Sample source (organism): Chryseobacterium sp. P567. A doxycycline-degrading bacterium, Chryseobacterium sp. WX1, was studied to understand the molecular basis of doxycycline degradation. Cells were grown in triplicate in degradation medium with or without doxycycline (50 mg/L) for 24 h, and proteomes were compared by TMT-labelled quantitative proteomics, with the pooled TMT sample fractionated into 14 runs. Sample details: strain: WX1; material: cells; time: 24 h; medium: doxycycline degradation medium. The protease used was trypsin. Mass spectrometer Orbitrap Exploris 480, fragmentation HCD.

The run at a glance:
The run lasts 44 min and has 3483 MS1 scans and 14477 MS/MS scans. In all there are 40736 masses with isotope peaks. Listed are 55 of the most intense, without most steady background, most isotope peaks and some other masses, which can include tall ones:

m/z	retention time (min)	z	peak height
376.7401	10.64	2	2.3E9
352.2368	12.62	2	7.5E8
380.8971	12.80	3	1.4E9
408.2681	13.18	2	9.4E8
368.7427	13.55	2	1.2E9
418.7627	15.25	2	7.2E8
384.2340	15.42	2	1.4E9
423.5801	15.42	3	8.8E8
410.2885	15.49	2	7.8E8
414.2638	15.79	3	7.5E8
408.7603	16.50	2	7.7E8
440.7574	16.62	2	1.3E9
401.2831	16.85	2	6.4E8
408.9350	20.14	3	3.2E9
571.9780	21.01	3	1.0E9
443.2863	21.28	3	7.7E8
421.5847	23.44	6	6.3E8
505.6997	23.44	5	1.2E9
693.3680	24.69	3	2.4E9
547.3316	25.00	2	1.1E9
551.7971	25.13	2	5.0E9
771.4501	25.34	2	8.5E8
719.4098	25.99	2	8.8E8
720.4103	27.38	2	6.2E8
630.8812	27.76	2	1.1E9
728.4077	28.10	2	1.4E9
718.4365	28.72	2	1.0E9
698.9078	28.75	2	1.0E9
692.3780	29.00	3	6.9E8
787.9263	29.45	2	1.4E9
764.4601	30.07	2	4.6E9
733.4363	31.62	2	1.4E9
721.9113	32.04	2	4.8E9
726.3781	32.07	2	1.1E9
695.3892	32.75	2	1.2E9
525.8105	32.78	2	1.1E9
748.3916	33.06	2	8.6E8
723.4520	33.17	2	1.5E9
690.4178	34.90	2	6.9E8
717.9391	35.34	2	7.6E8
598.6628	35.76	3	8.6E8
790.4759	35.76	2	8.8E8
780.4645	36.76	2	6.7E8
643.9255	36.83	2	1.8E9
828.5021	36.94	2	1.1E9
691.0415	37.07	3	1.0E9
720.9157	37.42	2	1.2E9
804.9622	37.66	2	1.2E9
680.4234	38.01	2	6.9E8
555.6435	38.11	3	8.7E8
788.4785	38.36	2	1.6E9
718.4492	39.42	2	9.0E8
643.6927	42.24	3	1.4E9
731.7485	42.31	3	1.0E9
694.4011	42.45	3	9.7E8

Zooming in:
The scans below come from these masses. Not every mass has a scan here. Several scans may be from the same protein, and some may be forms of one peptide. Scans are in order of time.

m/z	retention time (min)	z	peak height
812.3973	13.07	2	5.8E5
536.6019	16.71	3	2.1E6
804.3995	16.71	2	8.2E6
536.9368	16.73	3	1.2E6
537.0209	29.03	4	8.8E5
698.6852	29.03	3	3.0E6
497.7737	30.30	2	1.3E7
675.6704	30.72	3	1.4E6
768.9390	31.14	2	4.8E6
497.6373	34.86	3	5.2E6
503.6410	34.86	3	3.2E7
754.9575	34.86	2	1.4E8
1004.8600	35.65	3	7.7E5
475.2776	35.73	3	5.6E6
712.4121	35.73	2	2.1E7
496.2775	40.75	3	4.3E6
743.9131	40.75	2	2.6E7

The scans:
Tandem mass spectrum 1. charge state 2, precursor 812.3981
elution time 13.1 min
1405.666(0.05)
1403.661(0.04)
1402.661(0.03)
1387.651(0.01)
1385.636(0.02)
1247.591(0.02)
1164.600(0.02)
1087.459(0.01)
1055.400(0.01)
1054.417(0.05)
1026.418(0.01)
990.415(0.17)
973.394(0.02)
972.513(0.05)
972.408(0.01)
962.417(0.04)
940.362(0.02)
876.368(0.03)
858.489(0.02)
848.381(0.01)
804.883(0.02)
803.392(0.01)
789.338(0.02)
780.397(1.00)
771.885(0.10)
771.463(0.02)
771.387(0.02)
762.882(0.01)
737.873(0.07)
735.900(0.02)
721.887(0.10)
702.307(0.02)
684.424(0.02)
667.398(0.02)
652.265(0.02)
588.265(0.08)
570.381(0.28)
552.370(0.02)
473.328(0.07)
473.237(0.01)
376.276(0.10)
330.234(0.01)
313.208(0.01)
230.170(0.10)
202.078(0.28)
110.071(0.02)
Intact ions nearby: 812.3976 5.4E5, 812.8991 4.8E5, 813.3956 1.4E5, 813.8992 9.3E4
Assignment: [TMT6plex]-M[Oxidation]C[Carbamidomethyl]DNSSNPPK[TMT6plex], 99%
Source protein: DNA helicase RecQ (recQ, A0A411DQB4, Chryseobacterium indologenes)
Peak annotations:
376.276  y(1) +K[TMT6plex]
473.328  y(2) +P
570.381  y(3) +P
684.424  y(4) +N
771.463  y(5) +S
858.489  y(6) +S
1247.591  y(9) +C[Carbamidomethyl]DN
652.265  b(3) +[TMT6plex]-M[Oxidation]C[Carbamidomethyl]D
940.362  b(6) +NSS
1054.417  b(7) +N
552.370  y(3)-H2O
667.398  y(4)-NH3
473.237  b(2)-CH4SO
588.265  b(3)-CH4SO
702.307  b(4)-CH4SO
789.338  b(5)-CH4SO
876.368  b(6)-CH4SO
990.415  b(7)-CH4SO
1026.418  a(7)
780.397  precursor-CH4SO^2
803.392  precursor-H2O^2
230.170  intact tag

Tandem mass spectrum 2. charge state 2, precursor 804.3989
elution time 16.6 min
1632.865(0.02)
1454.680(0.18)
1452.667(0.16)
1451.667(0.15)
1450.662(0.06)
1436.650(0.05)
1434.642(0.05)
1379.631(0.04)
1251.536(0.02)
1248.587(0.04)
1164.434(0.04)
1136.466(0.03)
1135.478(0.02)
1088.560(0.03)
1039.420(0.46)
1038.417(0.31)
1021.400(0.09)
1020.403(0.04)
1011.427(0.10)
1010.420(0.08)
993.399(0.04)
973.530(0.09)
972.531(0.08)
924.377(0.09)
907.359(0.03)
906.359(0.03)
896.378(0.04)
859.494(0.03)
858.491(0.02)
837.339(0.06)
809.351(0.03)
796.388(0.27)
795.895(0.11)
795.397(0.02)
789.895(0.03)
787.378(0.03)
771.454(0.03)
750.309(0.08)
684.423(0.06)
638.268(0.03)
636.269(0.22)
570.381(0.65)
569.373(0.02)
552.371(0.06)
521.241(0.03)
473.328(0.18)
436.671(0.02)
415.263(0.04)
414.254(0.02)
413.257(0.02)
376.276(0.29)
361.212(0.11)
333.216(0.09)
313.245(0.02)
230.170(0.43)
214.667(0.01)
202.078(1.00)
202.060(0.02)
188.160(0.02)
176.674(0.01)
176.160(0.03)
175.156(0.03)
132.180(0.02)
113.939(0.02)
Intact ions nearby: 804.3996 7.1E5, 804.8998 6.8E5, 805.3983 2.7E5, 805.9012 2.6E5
Compared with scan 1, the neutral mass is about 16.00 Da lighter. Recurring here: scan 1's y(1), y(2), y(3), y(4), y(5) and y(6). Moved by the same mass: scan 1's b(3) to 636.269, b(6) to 924.377, b(7) to 1038.417.
Assignment: [TMT6plex]-MC[Carbamidomethyl]DNSSNPPK[TMT6plex], 99%
Source protein: DNA helicase RecQ (recQ, A0A411DQB4, Chryseobacterium indologenes)
Peak annotations:
376.276  y(1) +K[TMT6plex]
473.328  y(2) +P
570.381  y(3) +P
684.423  y(4) +N
771.454  y(5) +S
858.491  y(6) +S
972.531  y(7) +N
361.212  b(1) +[TMT6plex]-M
521.241  b(2) +C[Carbamidomethyl]
636.269  b(3) +D
750.309  b(4) +N
837.339  b(5) +S
924.377  b(6) +S
1038.417  b(7) +N
1135.478  b(8) +P
552.371  y(3)-H2O
906.359  b(6)-H2O
1020.403  b(7)-H2O
1021.400  b(7)-NH3
333.216  a(1)
809.351  a(5)
896.378  a(6)
1010.420  a(7)
795.397  precursor-H2O^2
230.170  intact tag
907.359  b(6)-H2O+i
973.530  y(7)+i
1011.427  a(7)+i

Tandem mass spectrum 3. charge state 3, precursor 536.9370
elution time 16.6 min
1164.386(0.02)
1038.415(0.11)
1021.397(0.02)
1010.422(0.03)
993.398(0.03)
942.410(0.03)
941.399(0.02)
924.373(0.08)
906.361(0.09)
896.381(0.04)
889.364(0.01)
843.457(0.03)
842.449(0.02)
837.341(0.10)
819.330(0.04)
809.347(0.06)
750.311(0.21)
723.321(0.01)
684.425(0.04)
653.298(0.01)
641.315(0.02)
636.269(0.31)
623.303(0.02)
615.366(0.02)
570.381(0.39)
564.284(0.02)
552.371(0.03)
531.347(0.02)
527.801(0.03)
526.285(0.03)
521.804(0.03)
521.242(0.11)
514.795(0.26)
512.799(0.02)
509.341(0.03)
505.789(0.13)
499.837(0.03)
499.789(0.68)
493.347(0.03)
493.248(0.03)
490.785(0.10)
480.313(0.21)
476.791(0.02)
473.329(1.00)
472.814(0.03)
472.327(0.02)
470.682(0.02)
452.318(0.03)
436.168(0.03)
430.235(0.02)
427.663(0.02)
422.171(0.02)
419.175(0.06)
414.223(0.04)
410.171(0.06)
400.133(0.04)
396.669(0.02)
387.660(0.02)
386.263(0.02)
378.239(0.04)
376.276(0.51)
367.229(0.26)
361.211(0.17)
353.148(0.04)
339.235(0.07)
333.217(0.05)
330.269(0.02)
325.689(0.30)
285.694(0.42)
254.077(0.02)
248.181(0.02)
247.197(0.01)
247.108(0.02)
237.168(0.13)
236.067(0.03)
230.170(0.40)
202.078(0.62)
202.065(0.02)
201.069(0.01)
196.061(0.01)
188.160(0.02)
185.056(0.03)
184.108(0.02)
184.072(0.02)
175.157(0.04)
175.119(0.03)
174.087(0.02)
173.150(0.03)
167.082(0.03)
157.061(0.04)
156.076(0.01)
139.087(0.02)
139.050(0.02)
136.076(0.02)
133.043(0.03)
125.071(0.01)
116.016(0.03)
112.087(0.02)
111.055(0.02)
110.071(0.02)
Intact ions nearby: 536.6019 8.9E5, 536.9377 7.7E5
Assignment: [TMT6plex]-MC[Carbamidomethyl]DNSSNPPK[TMT6plex] at M+1, 99%
Source protein: DNA helicase RecQ (recQ, A0A411DQB4, Chryseobacterium indologenes)
Peak annotations:
376.276  y(1) +K[TMT6plex]
473.329  y(2) +P
237.168  y(2)^2
570.381  y(3) +P
285.694  y(3)^2
684.425  y(4) +N
361.211  b(1) +[TMT6plex]-M
521.242  b(2) +C[Carbamidomethyl]
636.269  b(3) +D
750.311  b(4) +N
837.341  b(5) +S
924.373  b(6) +S
1038.415  b(7) +N
552.371  y(3)-H2O
819.330  b(5)-H2O
906.361  b(6)-H2O
1021.397  b(7)-NH3
333.217  a(1)
493.248  a(2)
809.347  a(5)
896.381  a(6)
1010.422  a(7)
133.043  Imm-C(cam)
230.170  intact tag

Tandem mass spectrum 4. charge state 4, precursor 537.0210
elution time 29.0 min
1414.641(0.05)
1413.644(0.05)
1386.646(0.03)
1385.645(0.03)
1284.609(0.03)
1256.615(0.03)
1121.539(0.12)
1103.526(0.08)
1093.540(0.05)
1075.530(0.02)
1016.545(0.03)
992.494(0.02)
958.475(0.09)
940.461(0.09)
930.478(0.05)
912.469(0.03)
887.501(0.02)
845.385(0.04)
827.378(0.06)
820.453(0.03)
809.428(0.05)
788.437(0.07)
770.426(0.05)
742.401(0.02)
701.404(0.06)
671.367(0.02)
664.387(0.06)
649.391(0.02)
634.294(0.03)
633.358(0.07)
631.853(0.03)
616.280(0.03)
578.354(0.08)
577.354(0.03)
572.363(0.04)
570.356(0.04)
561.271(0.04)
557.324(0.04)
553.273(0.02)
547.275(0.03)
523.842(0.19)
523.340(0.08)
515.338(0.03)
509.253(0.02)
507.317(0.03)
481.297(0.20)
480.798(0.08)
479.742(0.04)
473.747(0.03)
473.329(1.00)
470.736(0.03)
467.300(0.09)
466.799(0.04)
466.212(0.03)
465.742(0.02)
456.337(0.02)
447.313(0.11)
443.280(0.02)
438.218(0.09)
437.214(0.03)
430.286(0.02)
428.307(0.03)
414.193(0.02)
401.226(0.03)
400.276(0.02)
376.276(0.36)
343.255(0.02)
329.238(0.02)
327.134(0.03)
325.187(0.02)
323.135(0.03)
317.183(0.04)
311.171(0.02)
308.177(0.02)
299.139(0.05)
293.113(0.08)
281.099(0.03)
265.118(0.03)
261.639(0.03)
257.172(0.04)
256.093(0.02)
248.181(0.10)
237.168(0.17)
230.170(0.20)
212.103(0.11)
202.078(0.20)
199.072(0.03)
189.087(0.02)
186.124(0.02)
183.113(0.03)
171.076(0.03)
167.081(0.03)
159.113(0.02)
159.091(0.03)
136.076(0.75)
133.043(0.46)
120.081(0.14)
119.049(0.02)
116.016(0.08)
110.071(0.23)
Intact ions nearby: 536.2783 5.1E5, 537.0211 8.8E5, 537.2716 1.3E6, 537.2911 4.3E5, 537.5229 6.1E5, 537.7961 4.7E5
Assignment: ESFNRPNLYYEVC[Carbamidomethyl]PK[TMT6plex], 99%
Source protein: DNA helicase RecQ (recQ, A0A411DQB4, Chryseobacterium indologenes)
Peak annotations:
376.276  y(1) +K[TMT6plex]
473.329  y(2) +P
237.168  y(2)^2
633.358  y(3) +C[Carbamidomethyl]
317.183  y(3)^2
634.294  b(5)
845.385  b(7) +PN
958.475  b(8) +L
479.742  b(8)^2
1121.539  b(9) +Y
561.271  b(9)^2
1284.609  b(10) +Y
1413.644  b(11) +E
199.072  b(2)-H2O
616.280  b(5)-H2O
827.378  b(7)-H2O
414.193  b(7)-H2O^2
940.461  b(8)-H2O
470.736  b(8)-H2O^2
1103.526  b(9)-H2O
189.087  a(2)
930.478  a(8)
1093.540  a(9)
1256.615  a(10)
1385.645  a(11)
212.103  internal PN
265.118  internal YE-CO
293.113  internal YE
299.139  internal YY-CO
325.187  internal PNL
327.134  internal YY
120.081  Imm-F
133.043  Imm-C(cam)
136.076  Imm-Y
230.170  intact tag
1386.646  a(11)+i
1414.641  b(11)+i

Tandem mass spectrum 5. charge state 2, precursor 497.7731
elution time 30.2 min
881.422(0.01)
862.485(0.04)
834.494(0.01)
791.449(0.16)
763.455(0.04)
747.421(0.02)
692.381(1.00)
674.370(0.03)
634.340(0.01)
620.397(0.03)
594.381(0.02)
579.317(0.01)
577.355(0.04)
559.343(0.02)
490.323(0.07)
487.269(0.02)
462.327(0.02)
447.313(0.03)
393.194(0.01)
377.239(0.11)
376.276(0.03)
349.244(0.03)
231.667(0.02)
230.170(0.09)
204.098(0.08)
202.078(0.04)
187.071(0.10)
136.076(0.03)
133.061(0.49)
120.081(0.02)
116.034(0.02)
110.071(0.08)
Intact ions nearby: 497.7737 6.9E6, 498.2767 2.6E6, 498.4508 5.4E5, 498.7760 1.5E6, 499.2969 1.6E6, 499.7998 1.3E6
Assignment: [TMT6plex]-FISDVAN, 90%
Source protein: DNA helicase RecQ (recQ, A0A411DQB4, Chryseobacterium indologenes)
Peak annotations:
133.061  y(1) +N
204.098  y(2) +A
377.239  b(1) +[TMT6plex]-F
490.323  b(2) +I
577.355  b(3) +S
692.381  b(4) +D
791.449  b(5) +V
862.485  b(6) +A
116.034  y(1)-NH3
187.071  y(2)-NH3
559.343  b(3)-H2O
674.370  b(4)-H2O
349.244  a(1)
462.327  a(2)
763.455  a(5)
834.494  a(6)
120.081  Imm-F
230.170  intact tag

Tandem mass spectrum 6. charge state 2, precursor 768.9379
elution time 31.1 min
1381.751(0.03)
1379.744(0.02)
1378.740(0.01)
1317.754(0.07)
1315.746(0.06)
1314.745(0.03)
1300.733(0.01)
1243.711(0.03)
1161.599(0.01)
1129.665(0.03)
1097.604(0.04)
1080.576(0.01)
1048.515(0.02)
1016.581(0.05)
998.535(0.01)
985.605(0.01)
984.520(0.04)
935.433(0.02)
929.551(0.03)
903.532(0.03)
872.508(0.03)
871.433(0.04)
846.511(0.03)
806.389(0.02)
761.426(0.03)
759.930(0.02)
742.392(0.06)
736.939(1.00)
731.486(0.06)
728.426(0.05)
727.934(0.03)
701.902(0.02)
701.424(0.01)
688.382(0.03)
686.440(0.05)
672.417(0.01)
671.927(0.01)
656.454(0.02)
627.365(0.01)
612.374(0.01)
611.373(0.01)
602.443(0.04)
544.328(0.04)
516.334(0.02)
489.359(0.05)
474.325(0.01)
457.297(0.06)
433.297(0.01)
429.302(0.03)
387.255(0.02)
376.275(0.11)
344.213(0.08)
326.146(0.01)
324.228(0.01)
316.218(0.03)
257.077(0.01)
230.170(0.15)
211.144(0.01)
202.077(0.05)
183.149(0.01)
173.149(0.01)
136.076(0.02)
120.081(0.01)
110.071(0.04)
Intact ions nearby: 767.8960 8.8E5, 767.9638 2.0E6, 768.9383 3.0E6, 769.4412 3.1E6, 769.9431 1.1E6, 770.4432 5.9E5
Assignment: [TMT6plex]-NLSM[Oxidation]DELLK[TMT6plex], 99%
Source protein: DNA helicase RecQ (recQ, A0A411DQB4, Chryseobacterium indologenes)
Peak annotations:
376.275  y(1) +K[TMT6plex]
489.359  y(2) +L
602.443  y(3) +L
731.486  y(4) +E
846.511  y(5) +D
1080.576  y(7) +SM[Oxidation]
344.213  b(1) +[TMT6plex]-N
457.297  b(2) +L
544.328  b(3) +S
806.389  b(5) +M[Oxidation]D
935.433  b(6) +E
1048.515  b(7) +L
1161.599  b(8) +L
929.551  y(6)-CH4SO
1016.581  y(7)-CH4SO
1129.665  y(8)-CH4SO
627.365  b(4)-CH4SO
742.392  b(5)-CH4SO
871.433  b(6)-CH4SO
984.520  b(7)-CH4SO
1097.604  b(8)-CH4SO
316.218  a(1)
429.302  a(2)
516.334  a(3)
736.939  precursor-CH4SO^2
759.930  precursor-H2O^2
230.170  intact tag

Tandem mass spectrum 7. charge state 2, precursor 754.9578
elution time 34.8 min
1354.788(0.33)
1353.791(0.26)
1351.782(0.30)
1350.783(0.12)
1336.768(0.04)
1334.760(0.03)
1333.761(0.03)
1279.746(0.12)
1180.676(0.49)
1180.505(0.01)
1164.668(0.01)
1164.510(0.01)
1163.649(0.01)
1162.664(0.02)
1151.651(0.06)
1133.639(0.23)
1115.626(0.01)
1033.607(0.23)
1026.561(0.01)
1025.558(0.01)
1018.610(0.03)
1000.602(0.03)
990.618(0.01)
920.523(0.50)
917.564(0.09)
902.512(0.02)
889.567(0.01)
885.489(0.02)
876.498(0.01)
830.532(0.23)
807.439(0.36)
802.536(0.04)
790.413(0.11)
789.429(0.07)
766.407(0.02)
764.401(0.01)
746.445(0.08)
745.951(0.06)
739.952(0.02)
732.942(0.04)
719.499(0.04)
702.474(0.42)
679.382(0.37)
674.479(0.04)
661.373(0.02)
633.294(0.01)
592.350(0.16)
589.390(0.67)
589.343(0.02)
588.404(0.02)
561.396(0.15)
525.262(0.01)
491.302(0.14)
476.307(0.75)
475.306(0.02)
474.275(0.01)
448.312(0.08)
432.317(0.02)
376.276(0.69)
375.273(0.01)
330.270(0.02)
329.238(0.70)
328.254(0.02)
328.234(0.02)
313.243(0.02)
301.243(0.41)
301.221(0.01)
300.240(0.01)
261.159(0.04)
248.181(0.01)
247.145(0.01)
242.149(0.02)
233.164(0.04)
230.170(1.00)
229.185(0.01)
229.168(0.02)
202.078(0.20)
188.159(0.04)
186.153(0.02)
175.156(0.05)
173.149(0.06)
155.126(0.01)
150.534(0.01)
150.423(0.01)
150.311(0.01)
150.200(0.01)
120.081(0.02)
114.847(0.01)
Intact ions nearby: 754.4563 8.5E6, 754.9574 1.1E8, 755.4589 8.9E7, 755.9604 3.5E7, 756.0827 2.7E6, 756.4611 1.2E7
Assignment: [TMT6plex]-VFIIQSTDK[TMT6plex], 99%
Source protein: DNA helicase RecQ (recQ, A0A411DQB4, Chryseobacterium indologenes)
Peak annotations:
376.276  y(1) +K[TMT6plex]
491.302  y(2) +D
592.350  y(3) +T
679.382  y(4) +S
807.439  y(5) +Q
920.523  y(6) +I
1033.607  y(7) +I
1180.676  y(8) +F
329.238  b(1) +[TMT6plex]-V
476.307  b(2) +F
589.390  b(3) +I
702.474  b(4) +I
830.532  b(5) +Q
917.564  b(6) +S
1018.610  b(7) +T
1133.639  b(8) +D
474.275  y(2)-NH3
661.373  y(4)-H2O
789.429  y(5)-H2O
790.413  y(5)-NH3
902.512  y(6)-H2O
1162.664  y(8)-H2O
1163.649  y(8)-NH3
1000.602  b(7)-H2O
1115.626  b(8)-H2O
301.243  a(1)
448.312  a(2)
561.396  a(3)
674.479  a(4)
802.536  a(5)
889.567  a(6)
990.618  a(7)
745.951  precursor-H2O^2
746.445  precursor-NH3^2
233.164  internal FI-CO
242.149  internal IQ
261.159  internal FI
120.081  Imm-F
230.170  intact tag

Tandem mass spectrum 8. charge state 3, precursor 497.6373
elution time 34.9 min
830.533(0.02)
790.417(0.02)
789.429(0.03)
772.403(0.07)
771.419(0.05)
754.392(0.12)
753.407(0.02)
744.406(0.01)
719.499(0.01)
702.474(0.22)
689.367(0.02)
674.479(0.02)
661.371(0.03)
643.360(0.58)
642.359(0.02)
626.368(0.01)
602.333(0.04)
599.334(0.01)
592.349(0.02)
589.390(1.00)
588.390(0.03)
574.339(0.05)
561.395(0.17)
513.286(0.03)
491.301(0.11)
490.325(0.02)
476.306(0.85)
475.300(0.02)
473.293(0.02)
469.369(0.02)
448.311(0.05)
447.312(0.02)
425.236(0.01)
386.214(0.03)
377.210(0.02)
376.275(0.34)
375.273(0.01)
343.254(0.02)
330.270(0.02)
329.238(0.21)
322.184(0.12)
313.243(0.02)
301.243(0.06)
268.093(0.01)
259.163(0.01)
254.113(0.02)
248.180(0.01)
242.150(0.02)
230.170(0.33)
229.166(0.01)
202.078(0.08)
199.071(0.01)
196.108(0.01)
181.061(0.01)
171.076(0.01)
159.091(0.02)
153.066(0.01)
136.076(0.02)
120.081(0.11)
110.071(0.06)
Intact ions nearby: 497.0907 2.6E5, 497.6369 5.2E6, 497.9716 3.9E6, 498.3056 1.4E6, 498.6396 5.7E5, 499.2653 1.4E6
Compared with scan 7, the neutral mass is about 18.01 Da lighter. The peaks in common include scan 7's b(1), b(2), b(3), b(4), b(5), y(1), y(2) and y(3). Shifted by that mass: scan 7's y(4) to 661.371, y(5) to 789.429.
Assignment: [TMT6plex]-VFIIQS[Dehydrated]TDK[TMT6plex], 60% or [TMT6plex]-VFIIQST[Dehydrated]DK[TMT6plex], 30%
Same sequence; the site is what is uncertain.
Source protein: DNA helicase RecQ (recQ, A0A411DQB4, Chryseobacterium indologenes)
Peak annotations, assuming the first:
376.275  y(1) +K[TMT6plex]
491.301  y(2) +D
592.349  y(3) +T
661.371  y(4) +S[Dehydrated]
789.429  y(5) +Q
329.238  b(1) +[TMT6plex]-V
476.306  b(2) +F
589.390  b(3) +I
702.474  b(4) +I
830.533  b(5) +Q
473.293  y(2)-H2O
574.339  y(3)-H2O
643.360  y(4)-H2O
322.184  y(4)-H2O^2
771.419  y(5)-H2O
772.403  y(5)-NH3
386.214  y(5)-H2O^2
301.243  a(1)
448.311  a(2)
561.395  a(3)
674.479  a(4)
153.066  internal S[Dehydrated]T-H2O
171.076  internal S[Dehydrated]T
242.150  internal IQ
120.081  Imm-F
230.170  intact tag

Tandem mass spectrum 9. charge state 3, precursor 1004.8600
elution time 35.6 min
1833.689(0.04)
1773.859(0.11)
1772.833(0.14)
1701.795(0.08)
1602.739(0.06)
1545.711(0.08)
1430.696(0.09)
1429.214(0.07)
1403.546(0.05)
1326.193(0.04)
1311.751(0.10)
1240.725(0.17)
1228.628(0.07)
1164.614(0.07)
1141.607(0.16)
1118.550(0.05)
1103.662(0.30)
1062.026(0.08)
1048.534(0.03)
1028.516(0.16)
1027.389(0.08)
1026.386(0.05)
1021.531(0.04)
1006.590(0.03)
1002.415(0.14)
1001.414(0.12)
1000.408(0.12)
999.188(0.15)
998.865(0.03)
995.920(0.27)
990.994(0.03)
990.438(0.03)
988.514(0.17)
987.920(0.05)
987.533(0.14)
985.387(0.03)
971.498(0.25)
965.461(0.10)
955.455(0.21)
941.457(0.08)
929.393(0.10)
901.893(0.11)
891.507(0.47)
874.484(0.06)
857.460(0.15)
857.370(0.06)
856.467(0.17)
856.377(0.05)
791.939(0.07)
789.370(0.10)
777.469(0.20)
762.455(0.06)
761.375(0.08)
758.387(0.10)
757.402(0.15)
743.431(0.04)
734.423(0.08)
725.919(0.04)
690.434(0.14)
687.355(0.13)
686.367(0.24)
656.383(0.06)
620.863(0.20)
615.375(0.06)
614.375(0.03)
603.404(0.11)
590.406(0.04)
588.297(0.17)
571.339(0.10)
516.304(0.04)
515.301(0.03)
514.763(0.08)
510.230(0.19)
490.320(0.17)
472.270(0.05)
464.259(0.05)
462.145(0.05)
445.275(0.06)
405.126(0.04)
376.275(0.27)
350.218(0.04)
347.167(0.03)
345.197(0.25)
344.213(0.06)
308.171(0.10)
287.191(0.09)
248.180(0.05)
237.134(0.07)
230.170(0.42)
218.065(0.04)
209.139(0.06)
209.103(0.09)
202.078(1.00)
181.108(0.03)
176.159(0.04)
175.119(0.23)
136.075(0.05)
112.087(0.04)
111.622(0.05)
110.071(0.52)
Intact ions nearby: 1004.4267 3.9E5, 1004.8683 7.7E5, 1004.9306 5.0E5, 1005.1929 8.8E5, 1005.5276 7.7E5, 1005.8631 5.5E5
Assignment: [TMT6plex]-NQVDAVN[Deamidated]GLSSDDGVAHVLNSSLNK[TMT6plex], 98%
Source protein: DNA helicase RecQ (recQ, A0A411DQB4, Chryseobacterium indologenes)
Peak annotations:
376.275  y(1) +K[TMT6plex]
490.320  y(2) +N
603.404  y(3) +L
690.434  y(4) +S
777.469  y(5) +S
891.507  y(6) +N
1103.662  y(8) +VL
1240.725  y(9) +H
620.863  y(9)^2
1311.751  y(10) +A
656.383  y(10)^2
734.423  y(12)^2 +GV
791.939  y(13)^2 +D
1021.531  y(18)^2
344.213  b(1) +[TMT6plex]-N
472.270  b(2) +Q
571.339  b(3) +V
686.367  b(4) +D
757.402  b(5) +A
856.467  b(6) +V
971.498  b(7) +N[Deamidated]
1028.516  b(8) +G
1141.607  b(9) +L
1228.628  b(10) +S
1430.696  b(12) +SD
1545.711  b(13) +D
1602.739  b(14) +G
1701.795  b(15) +V
1772.833  b(16) +A
955.455  b(17)^2 +H
1118.550  b(20)^2 +VLN
874.484  y(6)-NH3
725.919  y(12)-NH3^2
1326.193  y(24)-H2O^2
998.865  precursor-H2O^3
999.188  precursor-NH3^3
181.108  internal AH-CO
209.103  internal AH
209.139  internal HV-CO
237.134  internal HV
308.171  internal VAH
350.218  internal HVL
405.126  internal SSDD
464.259  internal HVLN
110.071  Imm-H
230.170  intact tag

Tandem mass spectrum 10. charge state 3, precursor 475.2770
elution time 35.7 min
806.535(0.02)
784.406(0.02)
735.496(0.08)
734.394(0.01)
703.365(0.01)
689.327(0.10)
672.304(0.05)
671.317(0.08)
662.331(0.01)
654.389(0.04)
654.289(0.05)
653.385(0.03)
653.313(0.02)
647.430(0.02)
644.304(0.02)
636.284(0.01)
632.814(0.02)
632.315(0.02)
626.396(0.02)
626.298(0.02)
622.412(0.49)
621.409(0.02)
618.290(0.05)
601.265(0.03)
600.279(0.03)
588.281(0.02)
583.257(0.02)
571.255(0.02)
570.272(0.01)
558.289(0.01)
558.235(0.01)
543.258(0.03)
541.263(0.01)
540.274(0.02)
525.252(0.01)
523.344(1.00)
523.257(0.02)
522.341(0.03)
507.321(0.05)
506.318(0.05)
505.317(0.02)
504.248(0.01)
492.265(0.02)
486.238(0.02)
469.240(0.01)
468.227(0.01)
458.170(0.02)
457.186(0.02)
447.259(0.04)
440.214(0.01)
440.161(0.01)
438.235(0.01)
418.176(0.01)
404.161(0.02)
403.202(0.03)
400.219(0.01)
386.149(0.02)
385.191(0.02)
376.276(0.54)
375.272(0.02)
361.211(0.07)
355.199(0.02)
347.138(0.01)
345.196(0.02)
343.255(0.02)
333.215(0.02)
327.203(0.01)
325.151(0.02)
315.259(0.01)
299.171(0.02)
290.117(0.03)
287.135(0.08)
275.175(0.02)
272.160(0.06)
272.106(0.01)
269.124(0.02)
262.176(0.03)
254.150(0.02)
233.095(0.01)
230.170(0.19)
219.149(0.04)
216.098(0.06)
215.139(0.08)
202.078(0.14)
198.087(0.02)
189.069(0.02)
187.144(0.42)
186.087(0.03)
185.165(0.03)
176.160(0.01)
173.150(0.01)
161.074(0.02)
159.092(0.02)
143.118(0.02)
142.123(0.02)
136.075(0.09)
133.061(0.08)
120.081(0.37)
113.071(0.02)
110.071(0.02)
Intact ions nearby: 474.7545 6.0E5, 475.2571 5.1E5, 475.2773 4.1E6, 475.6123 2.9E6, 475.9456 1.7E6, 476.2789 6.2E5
Assignment: TLGMTNALVFK[TMT6plex], 99%
Source protein: DNA helicase RecQ (recQ, A0A411DQB4, Chryseobacterium indologenes)
Peak annotations:
376.276  y(1) +K[TMT6plex]
523.344  y(2) +F
262.176  y(2)^2
622.412  y(3) +V
735.496  y(4) +L
806.535  y(5) +A
215.139  b(2) +TL
272.160  b(3) +G
403.202  b(4) +M
504.248  b(5) +T
618.290  b(6) +N
689.327  b(7) +A
506.318  y(2)-NH3
254.150  b(3)-H2O
385.191  b(4)-H2O
486.238  b(5)-H2O
600.279  b(6)-H2O
601.265  b(6)-NH3
671.317  b(7)-H2O
672.304  b(7)-NH3
784.406  b(8)-H2O
187.144  a(2)
161.074  internal GM-CO
186.087  internal NA
189.069  internal GM
198.087  internal TN-H2O
216.098  internal TN
233.095  internal MT
269.124  internal TNA-H2O
272.106  internal GMT-H2O
287.135  internal TNA
290.117  internal GMT
299.171  internal NAL
347.138  internal MTN
400.219  internal TNAL
404.161  internal GMTN
418.176  internal MTNA
120.081  Imm-F
230.170  intact tag

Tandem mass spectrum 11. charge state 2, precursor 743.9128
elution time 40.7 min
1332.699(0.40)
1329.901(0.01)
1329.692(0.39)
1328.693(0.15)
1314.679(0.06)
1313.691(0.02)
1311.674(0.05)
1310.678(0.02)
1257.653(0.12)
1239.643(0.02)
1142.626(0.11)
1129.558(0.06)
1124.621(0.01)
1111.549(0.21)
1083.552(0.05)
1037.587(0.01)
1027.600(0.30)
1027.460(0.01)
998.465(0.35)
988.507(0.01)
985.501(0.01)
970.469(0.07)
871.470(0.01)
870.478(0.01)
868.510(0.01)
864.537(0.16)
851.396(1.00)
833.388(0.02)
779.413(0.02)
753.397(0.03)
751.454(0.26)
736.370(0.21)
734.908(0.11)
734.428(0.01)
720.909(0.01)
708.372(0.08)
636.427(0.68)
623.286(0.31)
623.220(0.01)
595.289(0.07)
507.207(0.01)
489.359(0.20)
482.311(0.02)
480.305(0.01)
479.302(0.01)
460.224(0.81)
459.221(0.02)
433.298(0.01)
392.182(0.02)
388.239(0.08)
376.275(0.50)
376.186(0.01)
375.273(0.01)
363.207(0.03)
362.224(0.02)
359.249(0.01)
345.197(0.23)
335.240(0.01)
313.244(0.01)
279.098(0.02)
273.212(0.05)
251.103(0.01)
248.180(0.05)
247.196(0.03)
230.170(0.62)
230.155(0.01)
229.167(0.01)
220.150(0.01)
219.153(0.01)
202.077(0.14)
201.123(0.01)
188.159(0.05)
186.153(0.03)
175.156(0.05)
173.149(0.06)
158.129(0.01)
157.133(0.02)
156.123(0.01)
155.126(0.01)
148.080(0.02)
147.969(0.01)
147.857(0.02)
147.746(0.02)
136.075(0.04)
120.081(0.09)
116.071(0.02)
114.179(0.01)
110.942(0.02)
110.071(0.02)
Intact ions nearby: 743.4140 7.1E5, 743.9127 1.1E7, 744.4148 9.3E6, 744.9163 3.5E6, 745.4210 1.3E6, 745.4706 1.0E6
Assignment: [TMT6plex]-DDYLDFLK[TMT6plex], 99%
Source protein: DNA helicase RecQ (recQ, A0A411DQB4, Chryseobacterium indologenes)
Peak annotations:
376.275  y(1) +K[TMT6plex]
489.359  y(2) +L
636.427  y(3) +F
751.454  y(4) +D
864.537  y(5) +L
1027.600  y(6) +Y
1142.626  y(7) +D
345.197  b(1) +[TMT6plex]-D
460.224  b(2) +D
623.286  b(3) +Y
736.370  b(4) +L
851.396  b(5) +D
998.465  b(6) +F
1111.549  b(7) +L
359.249  y(1)-NH3
734.428  y(4)-NH3
1124.621  y(7)-H2O
833.388  b(5)-H2O
595.289  a(3)
708.372  a(4)
970.469  a(6)
1083.552  a(7)
734.908  precursor-H2O^2
251.103  internal DY-CO
279.098  internal DY
376.186  internal LDF
392.182  internal DYL
507.207  internal DYLD
120.081  Imm-F
136.075  Imm-Y
230.170  intact tag

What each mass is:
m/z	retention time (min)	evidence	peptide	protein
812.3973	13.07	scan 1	[TMT6plex]-M[Oxidation]C[Carbamidomethyl]DNSSNPPK[TMT6plex]	recQ
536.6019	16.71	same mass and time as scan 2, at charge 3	[TMT6plex]-MC[Carbamidomethyl]DNSSNPPK[TMT6plex]	recQ
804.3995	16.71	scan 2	[TMT6plex]-MC[Carbamidomethyl]DNSSNPPK[TMT6plex]	recQ
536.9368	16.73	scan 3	[TMT6plex]-MC[Carbamidomethyl]DNSSNPPK[TMT6plex] at M+1	recQ
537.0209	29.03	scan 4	ESFNRPNLYYEVC[Carbamidomethyl]PK[TMT6plex]	recQ
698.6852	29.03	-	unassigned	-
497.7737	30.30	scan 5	[TMT6plex]-FISDVAN	recQ
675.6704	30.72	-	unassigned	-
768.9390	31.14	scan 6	[TMT6plex]-NLSM[Oxidation]DELLK[TMT6plex]	recQ
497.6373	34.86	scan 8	[TMT6plex]-VFIIQS[Dehydrated]TDK[TMT6plex] (site uncertain)	recQ
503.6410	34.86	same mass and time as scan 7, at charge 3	[TMT6plex]-VFIIQSTDK[TMT6plex]	recQ
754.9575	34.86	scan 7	[TMT6plex]-VFIIQSTDK[TMT6plex]	recQ
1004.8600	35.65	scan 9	[TMT6plex]-NQVDAVN[Deamidated]GLSSDDGVAHVLNSSLNK[TMT6plex]	recQ
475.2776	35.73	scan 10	TLGMTNALVFK[TMT6plex]	recQ
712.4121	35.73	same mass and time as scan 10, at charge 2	TLGMTNALVFK[TMT6plex]	recQ
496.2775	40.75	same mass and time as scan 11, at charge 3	[TMT6plex]-DDYLDFLK[TMT6plex]	recQ
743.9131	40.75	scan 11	[TMT6plex]-DDYLDFLK[TMT6plex]	recQ

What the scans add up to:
- Scans 1, 2, 3, 4, 5, 6, 7, 8, 9, 10 and 11: 8 peptides of DNA helicase RecQ (recQ, A0A411DQB4, Chryseobacterium indologenes). These scans cover residues 75-99, 127-134, 193-218, 400-409, 635-643, 655-663 and 728-734 of its 734 residues.